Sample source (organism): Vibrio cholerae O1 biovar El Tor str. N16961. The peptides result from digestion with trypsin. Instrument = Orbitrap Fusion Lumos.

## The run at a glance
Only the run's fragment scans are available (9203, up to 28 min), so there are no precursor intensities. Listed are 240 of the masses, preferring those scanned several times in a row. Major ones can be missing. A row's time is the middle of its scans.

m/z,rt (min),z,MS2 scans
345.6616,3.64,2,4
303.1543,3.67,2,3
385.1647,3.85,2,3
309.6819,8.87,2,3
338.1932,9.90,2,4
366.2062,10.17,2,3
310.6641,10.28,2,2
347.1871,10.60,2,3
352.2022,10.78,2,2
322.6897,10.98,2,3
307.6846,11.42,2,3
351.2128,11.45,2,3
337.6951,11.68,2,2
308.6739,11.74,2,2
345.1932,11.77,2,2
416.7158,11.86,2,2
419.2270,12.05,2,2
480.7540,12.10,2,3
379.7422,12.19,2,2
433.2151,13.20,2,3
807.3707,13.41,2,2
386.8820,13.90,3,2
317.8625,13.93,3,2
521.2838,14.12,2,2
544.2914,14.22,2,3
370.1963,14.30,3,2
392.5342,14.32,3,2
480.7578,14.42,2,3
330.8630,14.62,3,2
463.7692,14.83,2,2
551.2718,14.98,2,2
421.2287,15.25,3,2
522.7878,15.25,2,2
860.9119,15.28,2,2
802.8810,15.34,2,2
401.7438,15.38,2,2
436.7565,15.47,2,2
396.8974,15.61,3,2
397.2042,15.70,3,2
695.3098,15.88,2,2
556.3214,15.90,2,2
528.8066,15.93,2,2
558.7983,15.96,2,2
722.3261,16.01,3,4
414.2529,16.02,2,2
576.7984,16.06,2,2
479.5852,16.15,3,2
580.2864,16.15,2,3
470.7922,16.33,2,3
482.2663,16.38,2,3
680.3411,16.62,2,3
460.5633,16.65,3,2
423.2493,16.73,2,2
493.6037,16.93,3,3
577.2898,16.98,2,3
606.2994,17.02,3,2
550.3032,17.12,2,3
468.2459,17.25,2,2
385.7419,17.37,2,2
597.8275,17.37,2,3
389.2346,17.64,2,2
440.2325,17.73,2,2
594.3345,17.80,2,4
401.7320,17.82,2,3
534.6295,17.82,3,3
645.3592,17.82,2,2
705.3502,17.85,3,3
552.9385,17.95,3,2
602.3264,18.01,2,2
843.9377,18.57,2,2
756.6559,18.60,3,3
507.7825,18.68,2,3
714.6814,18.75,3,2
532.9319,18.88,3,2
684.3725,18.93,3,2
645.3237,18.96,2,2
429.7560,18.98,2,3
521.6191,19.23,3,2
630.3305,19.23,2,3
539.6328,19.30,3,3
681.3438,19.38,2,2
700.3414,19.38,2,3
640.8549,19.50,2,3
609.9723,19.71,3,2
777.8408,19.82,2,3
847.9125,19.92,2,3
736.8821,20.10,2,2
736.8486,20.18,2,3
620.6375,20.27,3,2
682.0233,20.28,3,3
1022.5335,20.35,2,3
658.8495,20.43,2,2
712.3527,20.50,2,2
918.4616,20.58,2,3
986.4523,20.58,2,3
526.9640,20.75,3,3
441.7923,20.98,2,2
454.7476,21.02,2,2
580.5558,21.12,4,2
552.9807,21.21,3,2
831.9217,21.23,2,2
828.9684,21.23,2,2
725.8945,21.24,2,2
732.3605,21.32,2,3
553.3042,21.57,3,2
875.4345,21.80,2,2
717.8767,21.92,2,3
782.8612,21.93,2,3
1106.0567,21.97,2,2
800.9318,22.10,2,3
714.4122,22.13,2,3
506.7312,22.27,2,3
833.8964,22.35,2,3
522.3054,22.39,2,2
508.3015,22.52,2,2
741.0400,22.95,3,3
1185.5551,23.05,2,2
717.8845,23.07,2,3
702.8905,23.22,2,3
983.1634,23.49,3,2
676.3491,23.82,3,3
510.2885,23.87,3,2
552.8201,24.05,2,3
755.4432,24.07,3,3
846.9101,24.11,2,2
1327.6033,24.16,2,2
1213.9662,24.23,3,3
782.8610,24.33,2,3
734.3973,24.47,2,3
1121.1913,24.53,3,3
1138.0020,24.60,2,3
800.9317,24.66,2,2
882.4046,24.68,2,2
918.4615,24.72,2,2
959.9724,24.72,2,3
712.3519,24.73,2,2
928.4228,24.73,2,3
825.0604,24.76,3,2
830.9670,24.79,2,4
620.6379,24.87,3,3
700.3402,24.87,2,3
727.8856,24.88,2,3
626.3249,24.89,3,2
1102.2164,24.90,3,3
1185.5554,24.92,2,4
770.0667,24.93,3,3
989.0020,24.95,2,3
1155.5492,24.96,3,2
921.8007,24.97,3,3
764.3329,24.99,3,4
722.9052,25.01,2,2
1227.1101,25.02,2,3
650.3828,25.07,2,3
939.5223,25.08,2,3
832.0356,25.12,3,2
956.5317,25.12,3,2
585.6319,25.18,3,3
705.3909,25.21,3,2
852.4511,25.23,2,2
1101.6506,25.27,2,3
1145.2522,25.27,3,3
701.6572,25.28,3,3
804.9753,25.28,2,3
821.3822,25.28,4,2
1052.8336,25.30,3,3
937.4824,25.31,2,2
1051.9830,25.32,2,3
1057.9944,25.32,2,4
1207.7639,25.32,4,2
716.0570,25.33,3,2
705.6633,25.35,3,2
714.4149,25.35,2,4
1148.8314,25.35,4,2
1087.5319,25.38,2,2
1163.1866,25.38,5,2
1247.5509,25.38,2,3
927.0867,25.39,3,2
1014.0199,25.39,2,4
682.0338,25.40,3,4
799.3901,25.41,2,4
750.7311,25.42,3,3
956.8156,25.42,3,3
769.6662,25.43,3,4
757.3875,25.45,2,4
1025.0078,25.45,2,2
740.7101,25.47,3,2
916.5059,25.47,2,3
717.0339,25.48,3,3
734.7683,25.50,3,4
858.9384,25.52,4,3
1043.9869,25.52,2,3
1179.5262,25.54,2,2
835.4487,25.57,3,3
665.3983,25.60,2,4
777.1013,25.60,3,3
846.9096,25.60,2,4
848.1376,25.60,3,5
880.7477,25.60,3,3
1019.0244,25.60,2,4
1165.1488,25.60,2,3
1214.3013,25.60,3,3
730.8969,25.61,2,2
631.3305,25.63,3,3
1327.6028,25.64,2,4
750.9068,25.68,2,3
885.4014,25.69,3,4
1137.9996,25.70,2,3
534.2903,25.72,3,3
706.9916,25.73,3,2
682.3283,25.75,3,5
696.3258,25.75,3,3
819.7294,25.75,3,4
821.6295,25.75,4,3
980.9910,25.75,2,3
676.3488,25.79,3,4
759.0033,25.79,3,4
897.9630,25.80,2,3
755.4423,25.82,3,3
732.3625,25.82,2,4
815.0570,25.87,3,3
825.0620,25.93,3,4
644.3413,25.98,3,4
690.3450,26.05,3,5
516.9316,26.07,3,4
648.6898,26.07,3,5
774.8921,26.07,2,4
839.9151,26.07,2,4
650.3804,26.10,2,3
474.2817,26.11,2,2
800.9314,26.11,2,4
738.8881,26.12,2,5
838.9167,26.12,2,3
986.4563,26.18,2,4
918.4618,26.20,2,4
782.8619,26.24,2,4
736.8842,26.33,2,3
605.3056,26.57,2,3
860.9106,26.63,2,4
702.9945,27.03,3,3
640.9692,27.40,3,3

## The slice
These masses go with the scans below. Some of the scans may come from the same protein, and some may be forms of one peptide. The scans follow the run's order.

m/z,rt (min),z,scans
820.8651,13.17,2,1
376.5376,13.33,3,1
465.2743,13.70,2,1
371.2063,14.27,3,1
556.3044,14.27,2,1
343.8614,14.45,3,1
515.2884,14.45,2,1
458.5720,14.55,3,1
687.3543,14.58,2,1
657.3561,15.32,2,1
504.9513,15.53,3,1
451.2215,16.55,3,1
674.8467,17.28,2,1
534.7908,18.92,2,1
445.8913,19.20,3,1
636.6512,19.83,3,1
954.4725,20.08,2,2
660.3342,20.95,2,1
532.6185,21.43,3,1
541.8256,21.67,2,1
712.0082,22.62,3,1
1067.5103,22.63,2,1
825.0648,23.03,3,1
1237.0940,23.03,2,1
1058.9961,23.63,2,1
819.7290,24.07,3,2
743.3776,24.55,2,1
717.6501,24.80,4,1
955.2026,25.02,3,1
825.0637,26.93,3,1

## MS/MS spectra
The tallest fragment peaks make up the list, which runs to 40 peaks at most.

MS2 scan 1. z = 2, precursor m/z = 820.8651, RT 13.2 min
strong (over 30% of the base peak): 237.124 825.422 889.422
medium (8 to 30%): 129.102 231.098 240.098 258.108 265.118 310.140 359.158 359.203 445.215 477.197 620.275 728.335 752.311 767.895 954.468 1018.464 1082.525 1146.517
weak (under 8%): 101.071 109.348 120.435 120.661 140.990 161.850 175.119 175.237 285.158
Proposed sequence: TYTEQEPTAM[+15.9949]NPSR, 99%
Source protein: General secretion pathway protein B, putative (VC_2444, Q9KPC8)
Labelled peaks: 175.119 = y1 +R; 359.203 = y3 +PS; 620.275 = y5 +M[+15.9949]N; 889.422 = y8 +PTA; 445.215 = y8²⁺; 1018.464 = y9 +E; 1146.517 = y10 +Q; 265.118 = b2 +TY; 752.311 = b6; 825.422 = y8-CH4SO; 954.468 = y9-CH4SO; 1082.525 = y10-CH4SO; 477.197 = b4-H2O; 237.124 = a2; 231.098 = TE internal; 240.098 = EQ-H2O internal; 258.108 = EQ internal; 359.158 = TEQ internal; 101.071 = imm Q

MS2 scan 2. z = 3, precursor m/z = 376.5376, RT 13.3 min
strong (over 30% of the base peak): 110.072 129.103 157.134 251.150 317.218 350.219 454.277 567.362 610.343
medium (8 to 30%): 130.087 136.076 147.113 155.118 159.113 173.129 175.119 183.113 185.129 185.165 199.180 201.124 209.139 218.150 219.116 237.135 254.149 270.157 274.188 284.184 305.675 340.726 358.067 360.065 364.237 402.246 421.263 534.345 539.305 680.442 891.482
Proposed sequence: M[+15.9949]VASLAHQVR, 99%
Source protein: histidine kinase (VC_2136, H9L4P6)
Labelled peaks: 175.119 = y1 +R; 274.188 = y2 +V; 402.246 = y3 +Q; 539.305 = y4 +H; 270.157 = y4²⁺; 610.343 = y5 +A; 305.675 = y5²⁺; 183.113 = b2-CH4SO; 254.149 = b3-CH4SO; 219.116 = a2; 110.072 = imm H

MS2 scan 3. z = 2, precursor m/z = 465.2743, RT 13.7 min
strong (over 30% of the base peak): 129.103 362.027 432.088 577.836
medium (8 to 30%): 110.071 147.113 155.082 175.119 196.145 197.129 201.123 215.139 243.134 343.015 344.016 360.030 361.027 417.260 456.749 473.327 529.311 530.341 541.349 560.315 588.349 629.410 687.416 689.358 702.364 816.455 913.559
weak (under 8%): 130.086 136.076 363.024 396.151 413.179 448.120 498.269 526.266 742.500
Proposed sequence: IEVDGKLR, 99%
Source protein: Lipoprotein-related protein (VC_1064, Q9KT41)
Labelled peaks: 175.119 = y1 +R; 473.327 = y4 +GKL; 588.349 = y5 +D; 687.416 = y6 +V; 816.455 = y7 +E; 243.134 = b2 +IE; 215.139 = a2

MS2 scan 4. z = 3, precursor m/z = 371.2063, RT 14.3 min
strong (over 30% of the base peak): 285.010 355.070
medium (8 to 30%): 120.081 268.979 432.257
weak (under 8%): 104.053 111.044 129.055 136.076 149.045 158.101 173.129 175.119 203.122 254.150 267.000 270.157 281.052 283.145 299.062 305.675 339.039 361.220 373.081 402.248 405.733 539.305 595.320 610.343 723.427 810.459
Against scan 2, this peptide measures about 15.99 Da lighter. Shared peaks include scan 2's y1, y3, y4, y4²⁺, y5 and y5²⁺.
Proposed sequence: MVASLAHQVR, 90%
Source protein: histidine kinase (VC_2136, H9L4P6)
Labelled peaks: 175.119 = y1 +R; 402.248 = y3 +QV; 539.305 = y4 +H; 270.157 = y4²⁺; 610.343 = y5 +A; 305.675 = y5²⁺; 723.427 = y6 +L; 810.459 = y7 +S; 405.733 = y7²⁺; 203.122 = a2; 104.053 = imm M

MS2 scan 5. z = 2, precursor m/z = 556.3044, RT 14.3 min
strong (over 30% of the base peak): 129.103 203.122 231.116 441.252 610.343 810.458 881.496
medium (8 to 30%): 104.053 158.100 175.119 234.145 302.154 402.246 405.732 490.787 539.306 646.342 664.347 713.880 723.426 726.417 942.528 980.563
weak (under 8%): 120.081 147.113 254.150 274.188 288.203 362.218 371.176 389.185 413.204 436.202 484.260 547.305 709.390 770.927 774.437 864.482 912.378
The same neutral mass as scan 4, in a different charge state and at about the same time. The peaks in common include scan 4's y1, y3, y4, y5, y6, y7 and y7²⁺.
Proposed sequence: MVASLAHQVR, 99%
Source protein: histidine kinase (VC_2136, H9L4P6)
Labelled peaks: 175.119 = y1 +R; 274.188 = y2 +V; 402.246 = y3 +Q; 539.306 = y4 +H; 610.343 = y5 +A; 723.426 = y6 +L; 362.218 = y6²⁺; 810.458 = y7 +S; 405.732 = y7²⁺; 881.496 = y8 +A; 441.252 = y8²⁺; 980.563 = y9 +V; 490.787 = y9²⁺; 231.116 = b2 +MV; 302.154 = b3 +A; 389.185 = b4 +S; 371.176 = b4-H2O; 484.260 = b5-H2O; 203.122 = a2; 547.305 = precursor-H2O²⁺; 104.053 = imm M
Further peaks fit a co-eluting peptide: KLVAAENPAKPLSDSK (3+), giving 147.113 = y1; 234.145 = y2; 436.202 = y4; 646.342 = y6; 726.417 = b7; 774.437 = y7; 942.528 = y9

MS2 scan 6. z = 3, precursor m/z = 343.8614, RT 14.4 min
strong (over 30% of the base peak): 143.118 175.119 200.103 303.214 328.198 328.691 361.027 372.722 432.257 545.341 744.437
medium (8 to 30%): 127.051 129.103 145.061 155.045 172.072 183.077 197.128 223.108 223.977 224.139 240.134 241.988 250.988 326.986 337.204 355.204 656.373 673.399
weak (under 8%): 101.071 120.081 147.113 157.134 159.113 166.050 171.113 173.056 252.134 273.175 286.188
Proposed sequence: DGIAQLEKR, 99%
Source protein: Putative pterin-4-alpha-carbinolamine dehydratase (VC_A0827, Q9KLB9) (or a close relative)
Labelled peaks: 175.119 = y1 +R; 303.214 = y2 +K; 432.257 = y3 +E; 545.341 = y4 +L; 273.175 = y4²⁺; 673.399 = y5 +Q; 337.204 = y5²⁺; 744.437 = y6 +A; 372.722 = y6²⁺; 173.056 = b2 +DG; 286.188 = y2-NH3; 656.373 = y5-NH3; 328.198 = y5-H2O²⁺; 328.691 = y5-NH3²⁺; 155.045 = b2-H2O; 145.061 = a2; 143.118 = GI-CO internal; 171.113 = GI internal; 200.103 = AQ internal; 101.071 = imm Q

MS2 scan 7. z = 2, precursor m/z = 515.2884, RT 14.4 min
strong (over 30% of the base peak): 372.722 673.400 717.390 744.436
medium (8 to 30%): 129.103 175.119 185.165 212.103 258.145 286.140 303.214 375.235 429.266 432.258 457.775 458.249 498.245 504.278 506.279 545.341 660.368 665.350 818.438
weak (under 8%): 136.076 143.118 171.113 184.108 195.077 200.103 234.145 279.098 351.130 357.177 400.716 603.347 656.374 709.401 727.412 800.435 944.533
Same neutral mass as scan 6, at another charge and at about the same time. Recurring here: scan 6's y1, y2, y3, y4, y5, y6 and y6²⁺.
Proposed sequence: DGIAQLEKR, 99%
Source protein: Putative pterin-4-alpha-carbinolamine dehydratase (VC_A0827, Q9KLB9) (or a close relative)
Labelled peaks: 175.119 = y1 +R; 303.214 = y2 +K; 432.258 = y3 +E; 545.341 = y4 +L; 673.400 = y5 +Q; 744.436 = y6 +A; 372.722 = y6²⁺; 429.266 = y7²⁺ +I; 457.775 = y8²⁺ +G; 286.140 = b3 +DGI; 357.177 = b4 +A; 656.374 = y5-NH3; 727.412 = y6-NH3; 258.145 = a3; 506.279 = precursor-H2O²⁺; 143.118 = GI-CO internal; 171.113 = GI internal; 200.103 = AQ internal
Further peaks fit a co-eluting peptide: NPTGGVESLR (2+), giving 212.103 = b2; 375.235 = y3; 504.278 = y4; 603.347 = y5; 660.368 = y6; 717.390 = y7; 818.438 = y8

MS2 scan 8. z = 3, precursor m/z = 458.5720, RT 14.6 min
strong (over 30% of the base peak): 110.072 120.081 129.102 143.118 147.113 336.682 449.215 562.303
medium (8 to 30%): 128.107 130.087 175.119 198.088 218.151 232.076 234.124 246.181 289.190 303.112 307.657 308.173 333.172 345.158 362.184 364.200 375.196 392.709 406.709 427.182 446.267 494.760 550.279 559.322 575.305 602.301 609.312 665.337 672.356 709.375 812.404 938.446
Proposed sequence: GLHKNDFIC[+57.0215]AAK, 99%
Source protein: Putative pterin-4-alpha-carbinolamine dehydratase (VC_A0827, Q9KLB9) (or a close relative)
Labelled peaks: 147.113 = y1 +K; 218.151 = y2 +A; 289.190 = y3 +A; 449.215 = y4 +C[+57.0215]; 562.303 = y5 +I; 709.375 = y6 +F; 938.446 = y8 +ND; 602.301 = y10²⁺ +HK; 308.173 = b3 +GLH; 665.337 = b6 +KND; 333.172 = b6²⁺; 812.404 = b7 +F; 406.709 = b7²⁺; 129.102 = y1-H2O; 130.087 = y1-NH3; 143.118 = a2; 232.076 = C[+57.0215]A internal; 303.112 = C[+57.0215]AA internal; 345.158 = IC[+57.0215]A internal; 110.072 = imm H; 120.081 = imm F

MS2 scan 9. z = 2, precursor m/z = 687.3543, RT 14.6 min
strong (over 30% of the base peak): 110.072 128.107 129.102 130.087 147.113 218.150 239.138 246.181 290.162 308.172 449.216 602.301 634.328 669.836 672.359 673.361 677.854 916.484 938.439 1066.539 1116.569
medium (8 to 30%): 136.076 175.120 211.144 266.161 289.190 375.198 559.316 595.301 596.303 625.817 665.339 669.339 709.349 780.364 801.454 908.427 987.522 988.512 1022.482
Same neutral mass as scan 8, at another charge and at about the same time. Recurring here: scan 8's b3, b6, y1, y2, y3, y4, y8 and y10²⁺.
Proposed sequence: GLHKNDFIC[+57.0215]AAK, 99%
Source protein: Putative pterin-4-alpha-carbinolamine dehydratase (VC_A0827, Q9KLB9) (or a close relative)
Labelled peaks: 147.113 = y1 +K; 218.150 = y2 +A; 289.190 = y3 +A; 449.216 = y4 +C[+57.0215]; 938.439 = y8; 1066.539 = y9 +K; 602.301 = y10²⁺ +H; 308.172 = b3 +GLH; 665.339 = b6 +KND; 129.102 = y1-H2O; 130.087 = y1-NH3; 290.162 = b3-H2O; 266.161 = HK internal; 110.072 = imm H

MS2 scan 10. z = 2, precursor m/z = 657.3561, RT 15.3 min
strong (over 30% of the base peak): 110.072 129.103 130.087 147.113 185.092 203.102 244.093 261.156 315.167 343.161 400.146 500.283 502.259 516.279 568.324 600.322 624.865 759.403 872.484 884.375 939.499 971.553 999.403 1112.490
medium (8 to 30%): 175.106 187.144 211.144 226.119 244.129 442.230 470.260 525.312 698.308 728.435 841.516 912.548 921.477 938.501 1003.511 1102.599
Proposed sequence: GADVVITGTPQGAK, 90%
Source protein: Ribose-5-phosphate isomerase A (rpiA, Q9KP93)
Labelled peaks: 147.113 = y1 +K; 500.283 = y5; 759.403 = y8 +TGT; 872.484 = y9 +I; 971.553 = y10 +V; 244.093 = b3 +GAD; 343.161 = b4 +V; 442.230 = b5 +V; 129.103 = y1-H2O; 130.087 = y1-NH3; 315.167 = a4

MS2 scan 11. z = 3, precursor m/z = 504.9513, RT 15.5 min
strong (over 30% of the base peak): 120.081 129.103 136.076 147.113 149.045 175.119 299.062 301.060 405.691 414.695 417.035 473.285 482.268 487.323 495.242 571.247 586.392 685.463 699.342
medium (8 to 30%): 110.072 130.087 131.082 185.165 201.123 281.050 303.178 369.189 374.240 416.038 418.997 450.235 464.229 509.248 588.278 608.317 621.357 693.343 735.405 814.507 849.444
Proposed sequence: RPDSDKEVVINLK, 99%
Source protein: Cell division protein FtsL (ftsL, Q9KPG0)
Labelled peaks: 147.113 = y1 +K; 374.240 = y3 +NL; 487.323 = y4 +I; 586.392 = y5 +V; 685.463 = y6 +V; 814.507 = y7 +E; 369.189 = b3 +RPD; 571.247 = b5 +SD; 699.342 = b6 +K; 414.695 = b7²⁺ +E; 464.229 = b8²⁺ +V; 129.103 = y1-H2O; 130.087 = y1-NH3; 405.691 = b7-H2O²⁺

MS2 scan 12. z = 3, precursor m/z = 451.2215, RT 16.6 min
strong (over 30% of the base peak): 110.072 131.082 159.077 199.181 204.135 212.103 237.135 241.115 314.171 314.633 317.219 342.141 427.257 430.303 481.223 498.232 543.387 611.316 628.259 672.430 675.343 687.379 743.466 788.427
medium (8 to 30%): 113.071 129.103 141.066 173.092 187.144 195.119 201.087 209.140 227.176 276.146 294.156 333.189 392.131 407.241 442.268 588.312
Proposed sequence: HVPM[+15.9949]M[+15.9949]LIGVHGE, 99%
Source protein: Lipoprotein-related protein (VC_1064, Q9KT41)
Labelled peaks: 342.141 = y3 +HGE; 498.232 = y5 +GV; 611.316 = y6 +I; 237.135 = b2 +HV; 481.223 = b4 +PM[+15.9949]; 241.115 = b4²⁺; 628.259 = b5 +M[+15.9949]; 314.633 = b5²⁺; 212.103 = y4-H2O²⁺; 209.140 = a2; 294.156 = GVH internal; 392.131 = PM[+15.9949]M[+15.9949] internal; 407.241 = IGVH internal; 110.072 = imm H

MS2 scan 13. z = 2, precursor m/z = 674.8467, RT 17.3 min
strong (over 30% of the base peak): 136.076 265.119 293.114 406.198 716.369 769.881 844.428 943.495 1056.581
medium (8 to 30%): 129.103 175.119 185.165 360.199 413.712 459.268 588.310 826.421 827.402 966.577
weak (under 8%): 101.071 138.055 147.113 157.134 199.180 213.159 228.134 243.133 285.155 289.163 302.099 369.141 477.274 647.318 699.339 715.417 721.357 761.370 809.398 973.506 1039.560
Proposed sequence: YELVQQEVANR, 99%
Source protein: General secretion pathway protein B, putative (VC_2444, Q9KPC8)
Labelled peaks: 175.119 = y1 +R; 289.163 = y2 +N; 360.199 = y3 +A; 459.268 = y4 +V; 588.310 = y5 +E; 716.369 = y6 +Q; 844.428 = y7 +Q; 943.495 = y8 +V; 1056.581 = y9 +L; 293.114 = b2 +YE; 406.198 = b3 +L; 699.339 = y6-NH3; 826.421 = y7-H2O; 827.402 = y7-NH3; 413.712 = y7-H2O²⁺; 1039.560 = y9-NH3; 265.119 = a2; 185.165 = LV-CO internal; 213.159 = LV internal; 228.134 = VQ internal; 243.133 = EL internal; 285.155 = VAN internal; 101.071 = imm Q; 136.076 = imm Y

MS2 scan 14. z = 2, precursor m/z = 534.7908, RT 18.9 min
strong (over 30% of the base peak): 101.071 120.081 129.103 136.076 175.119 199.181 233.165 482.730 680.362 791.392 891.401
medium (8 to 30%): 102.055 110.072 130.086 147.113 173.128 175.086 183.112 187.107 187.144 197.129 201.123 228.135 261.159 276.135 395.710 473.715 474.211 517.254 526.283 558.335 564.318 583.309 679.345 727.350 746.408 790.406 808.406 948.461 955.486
Proposed sequence: IFQPSFTTK, 99%
Source protein: histidine kinase (VC_1315, Q9KSE2)
Labelled peaks: 147.113 = y1 +K; 583.309 = y5; 680.362 = y6 +P; 955.486 = y8 +FQ; 261.159 = b2 +IF; 129.103 = y1-H2O; 130.086 = y1-NH3; 790.406 = y7-H2O; 791.392 = y7-NH3; 395.710 = y7-H2O²⁺; 233.165 = a2; 276.135 = FQ internal; 101.071 = imm Q; 120.081 = imm F

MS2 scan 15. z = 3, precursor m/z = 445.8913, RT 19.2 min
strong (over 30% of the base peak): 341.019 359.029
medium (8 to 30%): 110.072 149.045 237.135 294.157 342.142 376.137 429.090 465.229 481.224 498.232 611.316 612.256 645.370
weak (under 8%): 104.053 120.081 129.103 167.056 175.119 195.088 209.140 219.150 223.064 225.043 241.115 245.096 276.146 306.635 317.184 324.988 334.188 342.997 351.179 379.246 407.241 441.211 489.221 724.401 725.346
Compared with scan 12, this peptide measures about 15.99 Da lighter. Recurring here: scan 12's b2, b4, b4²⁺, y3, y5 and y6. Shifted by that mass, divided by the ion's charge: that scan's b5²⁺ to 306.635.
Proposed sequence: HVPM[+15.9949]MLIGVHGE, 80%; HVPMM[+15.9949]LIGVHGE, 20%
Source protein: Lipoprotein-related protein (VC_1064, Q9KT41)
Labelled peaks, taking the likeliest candidate: 342.142 = y3 +HGE; 441.211 = y4 +V; 498.232 = y5 +G; 611.316 = y6 +I; 724.401 = y7 +L; 237.135 = b2 +HV; 334.188 = b3 +P; 481.224 = b4 +M[+15.9949]; 241.115 = b4²⁺; 306.635 = b5²⁺ +M; 725.346 = b6 +L; 209.140 = a2; 294.157 = GVH internal; 351.179 = GVHG internal; 376.137 = PM[+15.9949]M internal; 407.241 = IGVH internal; 489.221 = PM[+15.9949]ML internal; 104.053 = imm M; 110.072 = imm H

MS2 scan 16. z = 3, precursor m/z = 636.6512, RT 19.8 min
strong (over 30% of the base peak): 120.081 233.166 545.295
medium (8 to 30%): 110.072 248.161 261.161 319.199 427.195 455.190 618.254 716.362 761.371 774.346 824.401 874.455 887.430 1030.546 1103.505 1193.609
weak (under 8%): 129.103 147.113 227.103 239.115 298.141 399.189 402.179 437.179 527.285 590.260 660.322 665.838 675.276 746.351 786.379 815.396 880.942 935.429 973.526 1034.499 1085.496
Proposed sequence: FITDTHYGVITDPEATK, 99%
Source protein: Lipoprotein-related protein (VC_1064, Q9KT41)
Labelled peaks: 147.113 = y1 +K; 248.161 = y2 +T; 319.199 = y3 +A; 545.295 = y5 +PE; 660.322 = y6 +D; 761.371 = y7 +T; 874.455 = y8 +I; 973.526 = y9 +V; 1030.546 = y10 +G; 1193.609 = y11 +Y; 665.838 = y12²⁺ +H; 716.362 = y13²⁺ +T; 824.401 = y15²⁺ +TD; 880.942 = y16²⁺ +I; 261.161 = b2 +FI; 935.429 = b8; 1034.499 = b9 +V; 129.103 = y1-H2O; 527.285 = y5-H2O; 815.396 = y15-H2O²⁺; 786.379 = b14-H2O²⁺; 233.166 = a2; 227.103 = PE internal; 239.115 = TH internal; 298.141 = PEA internal; 399.189 = PEAT internal; 402.179 = THY internal; 455.190 = TDTH internal; 110.072 = imm H; 120.081 = imm F

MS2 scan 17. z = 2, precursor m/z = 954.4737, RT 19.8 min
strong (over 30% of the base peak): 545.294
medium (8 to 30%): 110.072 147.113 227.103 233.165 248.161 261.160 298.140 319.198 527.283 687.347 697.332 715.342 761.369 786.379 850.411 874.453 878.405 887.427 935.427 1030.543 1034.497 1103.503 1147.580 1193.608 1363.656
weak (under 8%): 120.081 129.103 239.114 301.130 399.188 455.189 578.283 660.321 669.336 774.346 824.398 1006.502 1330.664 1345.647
The same neutral mass as scan 16, at another charge and at about the same time. Recurring here: scan 16's y3, y5, y6, y7, y8, y10, y11 and y15²⁺.
Proposed sequence: FITDTHYGVITDPEATK, 99%
Source protein: Lipoprotein-related protein (VC_1064, Q9KT41)
Labelled peaks: 147.113 = y1 +K; 248.161 = y2 +T; 319.198 = y3 +A; 545.294 = y5 +PE; 660.321 = y6 +D; 761.369 = y7 +T; 874.453 = y8 +I; 1030.543 = y10 +GV; 1193.608 = y11 +Y; 1330.664 = y12 +H; 824.398 = y15²⁺ +TDT; 261.160 = b2 +FI; 578.283 = b5 +TDT; 715.342 = b6 +H; 878.405 = b7 +Y; 935.427 = b8 +G; 1034.497 = b9 +V; 1147.580 = b10 +I; 1363.656 = b12 +TD; 129.103 = y1-H2O; 527.283 = y5-H2O; 697.332 = b6-H2O; 1345.647 = b12-H2O; 786.379 = b14-H2O²⁺; 233.165 = a2; 687.347 = a6; 850.411 = a7; 1006.502 = a9; 227.103 = PE internal; 239.114 = TH internal; 298.140 = PEA internal; 301.130 = HY internal; 399.188 = PEAT internal; 455.189 = TDTH internal; 110.072 = imm H; 120.081 = imm F

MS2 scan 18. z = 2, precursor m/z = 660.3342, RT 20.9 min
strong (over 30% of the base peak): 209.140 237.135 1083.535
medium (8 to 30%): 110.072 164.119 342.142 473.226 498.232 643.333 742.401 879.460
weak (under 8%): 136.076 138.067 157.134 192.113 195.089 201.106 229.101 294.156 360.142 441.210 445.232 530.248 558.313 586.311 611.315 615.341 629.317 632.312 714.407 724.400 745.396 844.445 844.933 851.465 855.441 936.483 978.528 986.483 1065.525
Relative to scan 12, this peptide measures about 31.99 Da lighter. Recurring here: that scan's b2, y3, y5 and y6.
Proposed sequence: HVPMMLIGVHGE, 99%
Source protein: Lipoprotein-related protein (VC_1064, Q9KT41)
Labelled peaks: 342.142 = y3 +HGE; 441.210 = y4 +V; 498.232 = y5 +G; 611.315 = y6 +I; 724.400 = y7 +L; 855.441 = y8 +M; 986.483 = y9 +M; 1083.535 = y10 +P; 237.135 = b2 +HV; 879.460 = b8; 978.528 = b9 +V; 1065.525 = y10-H2O; 209.140 = a2; 851.465 = a8; 195.089 = HG internal; 201.106 = PM-CO internal; 229.101 = PM internal; 294.156 = GVH internal; 360.142 = PMM internal; 473.226 = PMML internal; 586.311 = PMMLI internal; 643.333 = PMMLIG internal; 110.072 = imm H

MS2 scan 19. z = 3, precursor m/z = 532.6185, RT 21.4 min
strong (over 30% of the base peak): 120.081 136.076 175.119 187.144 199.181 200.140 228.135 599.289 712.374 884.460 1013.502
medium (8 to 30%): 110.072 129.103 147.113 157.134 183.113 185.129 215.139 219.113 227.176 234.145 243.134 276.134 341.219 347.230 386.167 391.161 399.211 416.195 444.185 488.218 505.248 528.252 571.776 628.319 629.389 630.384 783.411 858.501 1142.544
Proposed sequence: NLILEETALAEHSR, 99%
Source protein: Cell division protein FtsL (ftsL, Q9KPG0)
Labelled peaks: 175.119 = y1 +R; 399.211 = y3 +HS; 528.252 = y4 +E; 599.289 = y5 +A; 783.411 = y7 +AL; 1013.502 = y9 +ET; 1142.544 = y10 +E; 571.776 = y10²⁺; 628.319 = y11²⁺ +L; 228.135 = b2 +NL; 341.219 = b3 +I; 200.140 = a2; 157.134 = AL-CO internal; 185.129 = AL internal; 199.181 = LI-CO internal; 215.139 = LE-CO internal; 227.176 = LI internal; 243.134 = LE internal; 110.072 = imm H

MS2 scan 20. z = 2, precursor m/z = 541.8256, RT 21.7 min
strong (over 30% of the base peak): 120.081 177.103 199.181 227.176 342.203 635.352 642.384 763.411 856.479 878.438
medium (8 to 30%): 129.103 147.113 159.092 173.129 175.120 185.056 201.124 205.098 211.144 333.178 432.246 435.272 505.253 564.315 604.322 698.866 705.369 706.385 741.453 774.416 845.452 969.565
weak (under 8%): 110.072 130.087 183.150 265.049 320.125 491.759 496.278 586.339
Proposed sequence: LLDVPLVGEK, 99%
Source protein: histidine kinase (VC_2136, H9L4P6)
Labelled peaks: 147.113 = y1 +K; 333.178 = y3 +GE; 432.246 = y4 +V; 642.384 = y6 +PL; 741.453 = y7 +V; 856.479 = y8 +D; 969.565 = y9 +L; 227.176 = b2 +LL; 342.203 = b3 +D; 129.103 = y1-H2O; 130.087 = y1-NH3; 199.181 = a2; 183.150 = PL-CO internal; 211.144 = PL internal; 496.278 = PLVGE internal

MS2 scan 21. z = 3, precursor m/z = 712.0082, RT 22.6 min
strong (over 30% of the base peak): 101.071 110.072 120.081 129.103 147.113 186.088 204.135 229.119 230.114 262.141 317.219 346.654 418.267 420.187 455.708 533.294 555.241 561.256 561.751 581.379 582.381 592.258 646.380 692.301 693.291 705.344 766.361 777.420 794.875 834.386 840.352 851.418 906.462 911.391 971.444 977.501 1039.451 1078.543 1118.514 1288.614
Proposed sequence: QELSDHFAQTAEMLDTLGK, 99%
Source protein: Z-ring associated protein G (VC_0567, Q9KUF4)
Labelled peaks: 147.113 = y1 +K; 204.135 = y2 +G; 317.219 = y3 +L; 418.267 = y4 +T; 533.294 = y5 +D; 646.380 = y6 +L; 777.420 = y7 +M; 906.462 = y8 +E; 977.501 = y9 +A; 1078.543 = y10 +T; 129.103 = y1-H2O; 555.241 = b5-H2O; 692.301 = b6-H2O; 693.291 = b6-NH3; 346.654 = b6-H2O²⁺; 840.352 = b7-NH3; 420.187 = b7-H2O²⁺; 911.391 = b8-NH3; 455.708 = b8-H2O²⁺; 1039.451 = b9-NH3; 101.071 = a1; 230.114 = a2; 229.119 = LD internal; 110.072 = imm H; 120.081 = imm F

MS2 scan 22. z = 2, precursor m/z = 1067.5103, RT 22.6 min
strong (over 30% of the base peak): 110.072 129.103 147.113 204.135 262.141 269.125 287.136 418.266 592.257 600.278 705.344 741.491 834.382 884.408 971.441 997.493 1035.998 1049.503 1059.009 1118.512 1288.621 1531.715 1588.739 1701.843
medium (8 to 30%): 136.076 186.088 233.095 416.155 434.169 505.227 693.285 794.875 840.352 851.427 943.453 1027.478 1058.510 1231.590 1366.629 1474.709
The same neutral mass as scan 21, at another charge and at about the same time. Shared peaks include scan 21's y1, y2 and y4.
Proposed sequence: QELSDHFAQTAEMLDTLGK, 60%
Source protein: Z-ring associated protein G (VC_0567, Q9KUF4), if the peptide is right
Labelled peaks: 147.113 = y1 +K; 204.135 = y2 +G; 418.266 = y4 +TL; 129.103 = y1-H2O; 693.285 = b6-NH3; 840.352 = b7-NH3; 1058.510 = precursor-H2O²⁺; 1059.009 = precursor-NH3²⁺; 110.072 = imm H

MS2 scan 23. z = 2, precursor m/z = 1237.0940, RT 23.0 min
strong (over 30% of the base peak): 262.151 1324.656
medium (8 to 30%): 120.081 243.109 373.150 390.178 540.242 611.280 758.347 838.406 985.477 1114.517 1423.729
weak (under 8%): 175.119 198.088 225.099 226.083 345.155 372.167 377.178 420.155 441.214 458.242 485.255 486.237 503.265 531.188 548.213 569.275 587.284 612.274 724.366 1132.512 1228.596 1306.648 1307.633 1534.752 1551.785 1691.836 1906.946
Proposed sequence: QNFITNGM[+15.9949]QVPLEFNLAYDSR, 99%
Source protein: Lipoprotein-related protein (VC_1064, Q9KT41)
Labelled peaks: 175.119 = y1 +R; 262.151 = y2 +S; 377.178 = y3 +D; 540.242 = y4 +Y; 611.280 = y5 +A; 724.366 = y6 +L; 838.406 = y7 +N; 985.477 = y8 +F; 1114.517 = y9 +E; 1324.656 = y11 +PL; 1423.729 = y12 +V; 1551.785 = y13 +Q; 243.109 = b2 +QN; 390.178 = b3 +F; 503.265 = b4 +I; 1306.648 = y11-H2O; 1307.633 = y11-NH3; 1534.752 = y13-NH3; 1691.836 = y15-CH4SO; 225.099 = b2-H2O; 226.083 = b2-NH3; 372.167 = b3-H2O; 373.150 = b3-NH3; 485.255 = b4-H2O; 486.237 = b4-NH3; 587.284 = b5-NH3; 758.347 = b7-NH3; 1132.512 = b10-NH3; 420.155 = TNGM[+15.9949] internal; 120.081 = imm F

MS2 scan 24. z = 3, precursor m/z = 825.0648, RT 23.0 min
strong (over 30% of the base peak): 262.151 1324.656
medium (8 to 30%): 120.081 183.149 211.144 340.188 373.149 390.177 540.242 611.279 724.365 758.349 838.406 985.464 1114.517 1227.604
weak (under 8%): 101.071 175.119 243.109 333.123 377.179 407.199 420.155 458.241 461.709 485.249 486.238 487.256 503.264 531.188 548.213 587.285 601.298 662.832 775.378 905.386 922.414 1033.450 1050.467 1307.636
Same neutral mass as scan 23, in a different charge state and at about the same time. The peaks in common include scan 23's y2, y3, y4, y5, y6, y7, y9 and y11.
Proposed sequence: QNFITNGM[+15.9949]QVPLEFNLAYDSR, 99%
Source protein: Lipoprotein-related protein (VC_1064, Q9KT41)
Labelled peaks: 175.119 = y1 +R; 262.151 = y2 +S; 377.179 = y3 +D; 540.242 = y4 +Y; 611.279 = y5 +A; 724.365 = y6 +L; 838.406 = y7 +N; 1114.517 = y9 +EF; 1227.604 = y10 +L; 1324.656 = y11 +P; 662.832 = y11²⁺; 243.109 = b2 +QN; 390.177 = b3 +F; 503.264 = b4 +I; 775.378 = b7 +TNG; 922.414 = b8 +M[+15.9949]; 1050.467 = b9 +Q; 1307.636 = y11-NH3; 373.149 = b3-NH3; 485.249 = b4-H2O; 486.238 = b4-NH3; 587.285 = b5-NH3; 758.349 = b7-NH3; 905.386 = b8-NH3; 1033.450 = b9-NH3; 101.071 = a1; 183.149 = PL-CO internal; 211.144 = PL internal; 333.123 = GM[+15.9949]Q internal; 340.188 = PLE internal; 420.155 = TNGM[+15.9949] internal; 487.256 = PLEF internal; 601.298 = PLEFN internal; 120.081 = imm F

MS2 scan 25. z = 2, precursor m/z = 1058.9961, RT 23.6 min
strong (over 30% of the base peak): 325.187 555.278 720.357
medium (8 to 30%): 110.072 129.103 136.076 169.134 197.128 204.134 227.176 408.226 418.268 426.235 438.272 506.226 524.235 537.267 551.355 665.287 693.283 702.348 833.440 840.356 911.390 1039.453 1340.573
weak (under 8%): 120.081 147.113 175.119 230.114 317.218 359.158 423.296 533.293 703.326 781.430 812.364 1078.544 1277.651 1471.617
Against scan 21, this peptide measures about 17.03 Da lighter. The peaks in common include scan 21's y1, y2, y3, y4, y5 and y10.
Proposed sequence: [-17.0265]-QELSDHFAQTAEMLDTLGK, 99%
Source protein: Z-ring associated protein G (VC_0567, Q9KUF4)
Labelled peaks: 147.113 = y1 +K; 204.134 = y2 +G; 317.218 = y3 +L; 418.268 = y4 +T; 533.293 = y5 +D; 1078.544 = y10; 1277.651 = y12 +AQ; 693.283 = b6; 840.356 = b7 +F; 911.390 = b8 +A; 1039.453 = b9 +Q; 1340.573 = b12 +TAE; 1471.617 = b13 +M; 129.103 = y1-H2O; 665.287 = a6; 110.072 = imm H; 120.081 = imm F

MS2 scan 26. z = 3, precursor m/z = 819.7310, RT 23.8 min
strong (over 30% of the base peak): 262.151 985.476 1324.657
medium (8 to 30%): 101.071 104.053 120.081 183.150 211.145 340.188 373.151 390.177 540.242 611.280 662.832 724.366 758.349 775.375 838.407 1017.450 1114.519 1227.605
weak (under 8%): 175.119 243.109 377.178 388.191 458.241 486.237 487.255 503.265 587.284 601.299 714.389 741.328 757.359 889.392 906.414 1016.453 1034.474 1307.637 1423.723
Relative to scan 24, this peptide measures about 16.00 Da lighter. The peaks in common include scan 24's y4, y5, y6, y7, y9, y10, y11 and y11²⁺. Moved by the same mass: scan 24's b8 to 906.414, b9 to 1034.474.
Proposed sequence: QNFITNGMQVPLEFNLAYDSR, 99%
Source protein: Lipoprotein-related protein (VC_1064, Q9KT41)
Labelled peaks: 175.119 = y1 +R; 262.151 = y2 +S; 377.178 = y3 +D; 540.242 = y4 +Y; 611.280 = y5 +A; 724.366 = y6 +L; 838.407 = y7 +N; 985.476 = y8 +F; 1114.519 = y9 +E; 1227.605 = y10 +L; 1324.657 = y11 +P; 662.832 = y11²⁺; 1423.723 = y12 +V; 243.109 = b2 +QN; 390.177 = b3 +F; 503.265 = b4 +I; 775.375 = b7 +TNG; 906.414 = b8 +M; 1034.474 = b9 +Q; 1307.637 = y11-NH3; 373.151 = b3-NH3; 486.237 = b4-NH3; 587.284 = b5-NH3; 757.359 = b7-H2O; 758.349 = b7-NH3; 889.392 = b8-NH3; 1017.450 = b9-NH3; 101.071 = a1; 183.150 = PL-CO internal; 211.145 = PL internal; 340.188 = PLE internal; 487.255 = PLEF internal; 601.299 = PLEFN internal; 104.053 = imm M; 120.081 = imm F

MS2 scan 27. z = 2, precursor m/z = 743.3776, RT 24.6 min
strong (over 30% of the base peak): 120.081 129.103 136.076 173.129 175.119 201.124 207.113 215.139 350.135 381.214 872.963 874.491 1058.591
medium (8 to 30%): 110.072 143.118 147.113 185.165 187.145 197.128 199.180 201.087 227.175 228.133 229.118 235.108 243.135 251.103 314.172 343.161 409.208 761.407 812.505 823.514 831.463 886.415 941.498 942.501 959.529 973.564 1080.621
Proposed sequence: SFDYVLDAIDSLK, 99%
Source protein: tRNA threonylcarbamoyladenosine dehydratase (VC_2311, Q9KPQ5)
Labelled peaks: 147.113 = y1 +K; 761.407 = y7; 874.491 = y8 +L; 973.564 = y9 +V; 235.108 = b2 +SF; 350.135 = b3 +D; 129.103 = y1-H2O; 207.113 = a2; 120.081 = imm F; 136.076 = imm Y

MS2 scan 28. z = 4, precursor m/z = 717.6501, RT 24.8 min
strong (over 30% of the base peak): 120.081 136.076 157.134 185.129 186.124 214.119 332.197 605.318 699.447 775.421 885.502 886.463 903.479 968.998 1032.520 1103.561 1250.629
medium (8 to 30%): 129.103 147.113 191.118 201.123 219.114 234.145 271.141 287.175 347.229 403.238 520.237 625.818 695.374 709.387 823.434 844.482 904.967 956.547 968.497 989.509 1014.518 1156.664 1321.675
Proposed sequence: IALPDNAVVTVYLQDVSLADAPATVIAK, 90%
Source protein: Lipoprotein-related protein (VC_1064, Q9KT41)
Labelled peaks: 147.113 = y1 +K; 699.447 = y7; 885.502 = y9 +DA; 956.547 = y10 +A; 1156.664 = y12 +SL; 185.129 = b2 +IA; 695.374 = b7; 129.103 = y1-H2O; 201.123 = y2-NH3; 157.134 = a2; 136.076 = imm Y
Further peaks fit a co-eluting peptide: LAFAEQGIEELSK (2+), giving 234.145 = y2; 332.197 = b3; 347.229 = y3; 403.238 = b4; 605.318 = y5; 775.421 = y7; 903.479 = y8; 1032.520 = y9; 1103.561 = y10; 1250.629 = y11; 1321.675 = y12

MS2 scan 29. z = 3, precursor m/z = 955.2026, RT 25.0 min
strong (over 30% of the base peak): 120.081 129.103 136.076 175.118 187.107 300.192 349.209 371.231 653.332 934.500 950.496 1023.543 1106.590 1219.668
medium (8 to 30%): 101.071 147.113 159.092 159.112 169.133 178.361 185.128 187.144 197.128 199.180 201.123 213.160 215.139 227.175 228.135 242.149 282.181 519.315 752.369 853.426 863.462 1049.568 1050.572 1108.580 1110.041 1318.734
Proposed sequence: SVLAPVLDNNPIALQVLGVC[+57.0215]SALAVTTK, 90%
Source protein: Na(+)-translocating NADH-quinone reductase subunit D (nqrD, Q9X4Q6)
Labelled peaks: 147.113 = y1 +K; 349.209 = y3 +TT; 519.315 = y5 +AV; 950.496 = y9; 1049.568 = y10 +V; 1106.590 = y11 +G; 1219.668 = y12 +L; 1318.734 = y13 +V; 187.107 = b2 +SV; 300.192 = b3 +L; 371.231 = b4 +A; 1023.543 = b10; 129.103 = y1-H2O; 282.181 = b3-H2O; 159.112 = a2; 169.133 = PV-CO internal; 185.128 = LA internal; 197.128 = PV internal; 201.123 = VT internal; 213.160 = VL internal; 228.135 = QV internal; 242.149 = LQ internal; 101.071 = imm Q; 1050.572 = y10+i

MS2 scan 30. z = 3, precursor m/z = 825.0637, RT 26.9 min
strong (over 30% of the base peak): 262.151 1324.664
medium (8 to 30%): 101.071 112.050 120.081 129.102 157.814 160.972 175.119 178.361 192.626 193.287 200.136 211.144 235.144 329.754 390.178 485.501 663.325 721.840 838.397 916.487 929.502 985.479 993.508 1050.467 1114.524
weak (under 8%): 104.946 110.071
Same precursor as scan 24, but 4 min later. Shared peaks include scan 24's b3, b9, y1, y2, y7, y9 and y11.
Proposed sequence: QNFITNGM[+15.9949]QVPLEFNLAYDSR, 90%
Source protein: Lipoprotein-related protein (VC_1064, Q9KT41)
Labelled peaks: 175.119 = y1 +R; 262.151 = y2 +S; 838.397 = y7; 985.479 = y8 +F; 1114.524 = y9 +E; 1324.664 = y11 +PL; 390.178 = b3 +QNF; 1050.467 = b9; 101.071 = a1; 211.144 = PL internal; 120.081 = imm F

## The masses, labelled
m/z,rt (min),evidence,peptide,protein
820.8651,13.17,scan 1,TYTEQEPTAM[+15.9949]NPSR,"General secretion pathway protein B, putative (Q9KPC8)"
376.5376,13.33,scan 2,M[+15.9949]VASLAHQVR,histidine kinase (H9L4P6)
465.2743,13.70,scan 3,IEVDGKLR,Lipoprotein-related protein (Q9KT41)
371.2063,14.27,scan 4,MVASLAHQVR,histidine kinase (H9L4P6)
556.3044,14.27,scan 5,MVASLAHQVR,histidine kinase (H9L4P6)
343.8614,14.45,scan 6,DGIAQLEKR,VC_A0827 (or a close relative)
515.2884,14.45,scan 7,DGIAQLEKR,VC_A0827 (or a close relative)
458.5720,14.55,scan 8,GLHKNDFIC[+57.0215]AAK,VC_A0827 (or a close relative)
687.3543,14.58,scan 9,GLHKNDFIC[+57.0215]AAK,VC_A0827 (or a close relative)
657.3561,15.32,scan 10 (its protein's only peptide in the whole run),GADVVITGTPQGAK,rpiA (rests on one peptide)
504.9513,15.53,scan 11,RPDSDKEVVINLK,ftsL
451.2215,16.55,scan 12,HVPM[+15.9949]M[+15.9949]LIGVHGE,Lipoprotein-related protein (Q9KT41)
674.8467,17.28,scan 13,YELVQQEVANR,"General secretion pathway protein B, putative (Q9KPC8)"
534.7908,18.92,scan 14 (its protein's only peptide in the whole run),IFQPSFTTK,histidine kinase (Q9KSE2) (rests on one peptide)
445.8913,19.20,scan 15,HVPM[+15.9949]MLIGVHGE (site uncertain),Lipoprotein-related protein (Q9KT41)
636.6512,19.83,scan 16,FITDTHYGVITDPEATK,Lipoprotein-related protein (Q9KT41)
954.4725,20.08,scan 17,FITDTHYGVITDPEATK,Lipoprotein-related protein (Q9KT41)
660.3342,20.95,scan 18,HVPMMLIGVHGE,Lipoprotein-related protein (Q9KT41)
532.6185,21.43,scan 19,NLILEETALAEHSR,ftsL
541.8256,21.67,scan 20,LLDVPLVGEK,histidine kinase (H9L4P6)
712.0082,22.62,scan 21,QELSDHFAQTAEMLDTLGK,Z-ring associated protein G (Q9KUF4)
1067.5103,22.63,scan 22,QELSDHFAQTAEMLDTLGK (uncertain),"Z-ring associated protein G (Q9KUF4), if the peptide is right"
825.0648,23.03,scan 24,QNFITNGM[+15.9949]QVPLEFNLAYDSR,Lipoprotein-related protein (Q9KT41)
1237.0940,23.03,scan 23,QNFITNGM[+15.9949]QVPLEFNLAYDSR,Lipoprotein-related protein (Q9KT41)
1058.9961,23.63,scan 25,[-17.0265]-QELSDHFAQTAEMLDTLGK,Z-ring associated protein G (Q9KUF4)
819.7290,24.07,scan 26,QNFITNGMQVPLEFNLAYDSR,Lipoprotein-related protein (Q9KT41)
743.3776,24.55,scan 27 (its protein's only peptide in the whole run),SFDYVLDAIDSLK,tRNA threonylcarbamoyladenosine dehydratase (Q9KPQ5) (rests on one peptide)
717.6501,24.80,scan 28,IALPDNAVVTVYLQDVSLADAPATVIAK,Lipoprotein-related protein (Q9KT41)
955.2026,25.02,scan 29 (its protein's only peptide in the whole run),SVLAPVLDNNPIALQVLGVC[+57.0215]SALAVTTK,nqrD (rests on one peptide)
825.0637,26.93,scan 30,QNFITNGM[+15.9949]QVPLEFNLAYDSR,Lipoprotein-related protein (Q9KT41)

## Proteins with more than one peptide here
- Scans 1 and 13: 2 peptides of General secretion pathway protein B, putative (VC_2444, Q9KPC8). These scans cover residues 25-38 and 61-71 of its 256 residues.
- Scans 2, 4, 5 and 20: 2 peptides of histidine kinase (VC_2136, H9L4P6). These scans cover residues 53-62 and 129-138 of its 351 residues.
- Scans 3, 12, 15, 16, 17, 18, 23, 24, 26, 28 and 30: 5 peptides of Lipoprotein-related protein (VC_1064, Q9KT41). These scans cover residues 45-93 and 107-143 of its 143 residues.
- Scans 6, 7, 8 and 9: 2 peptides of Putative pterin-4-alpha-carbinolamine dehydratase (VC_A0827, Q9KLB9). These scans cover residues 38-46 and 93-104 of its 109 residues. Each could also come from a close relative.
- Scans 11 and 19: 2 peptides of Cell division protein FtsL (ftsL, Q9KPG0). These scans cover residues 68-81 and 94-106 of its 106 residues.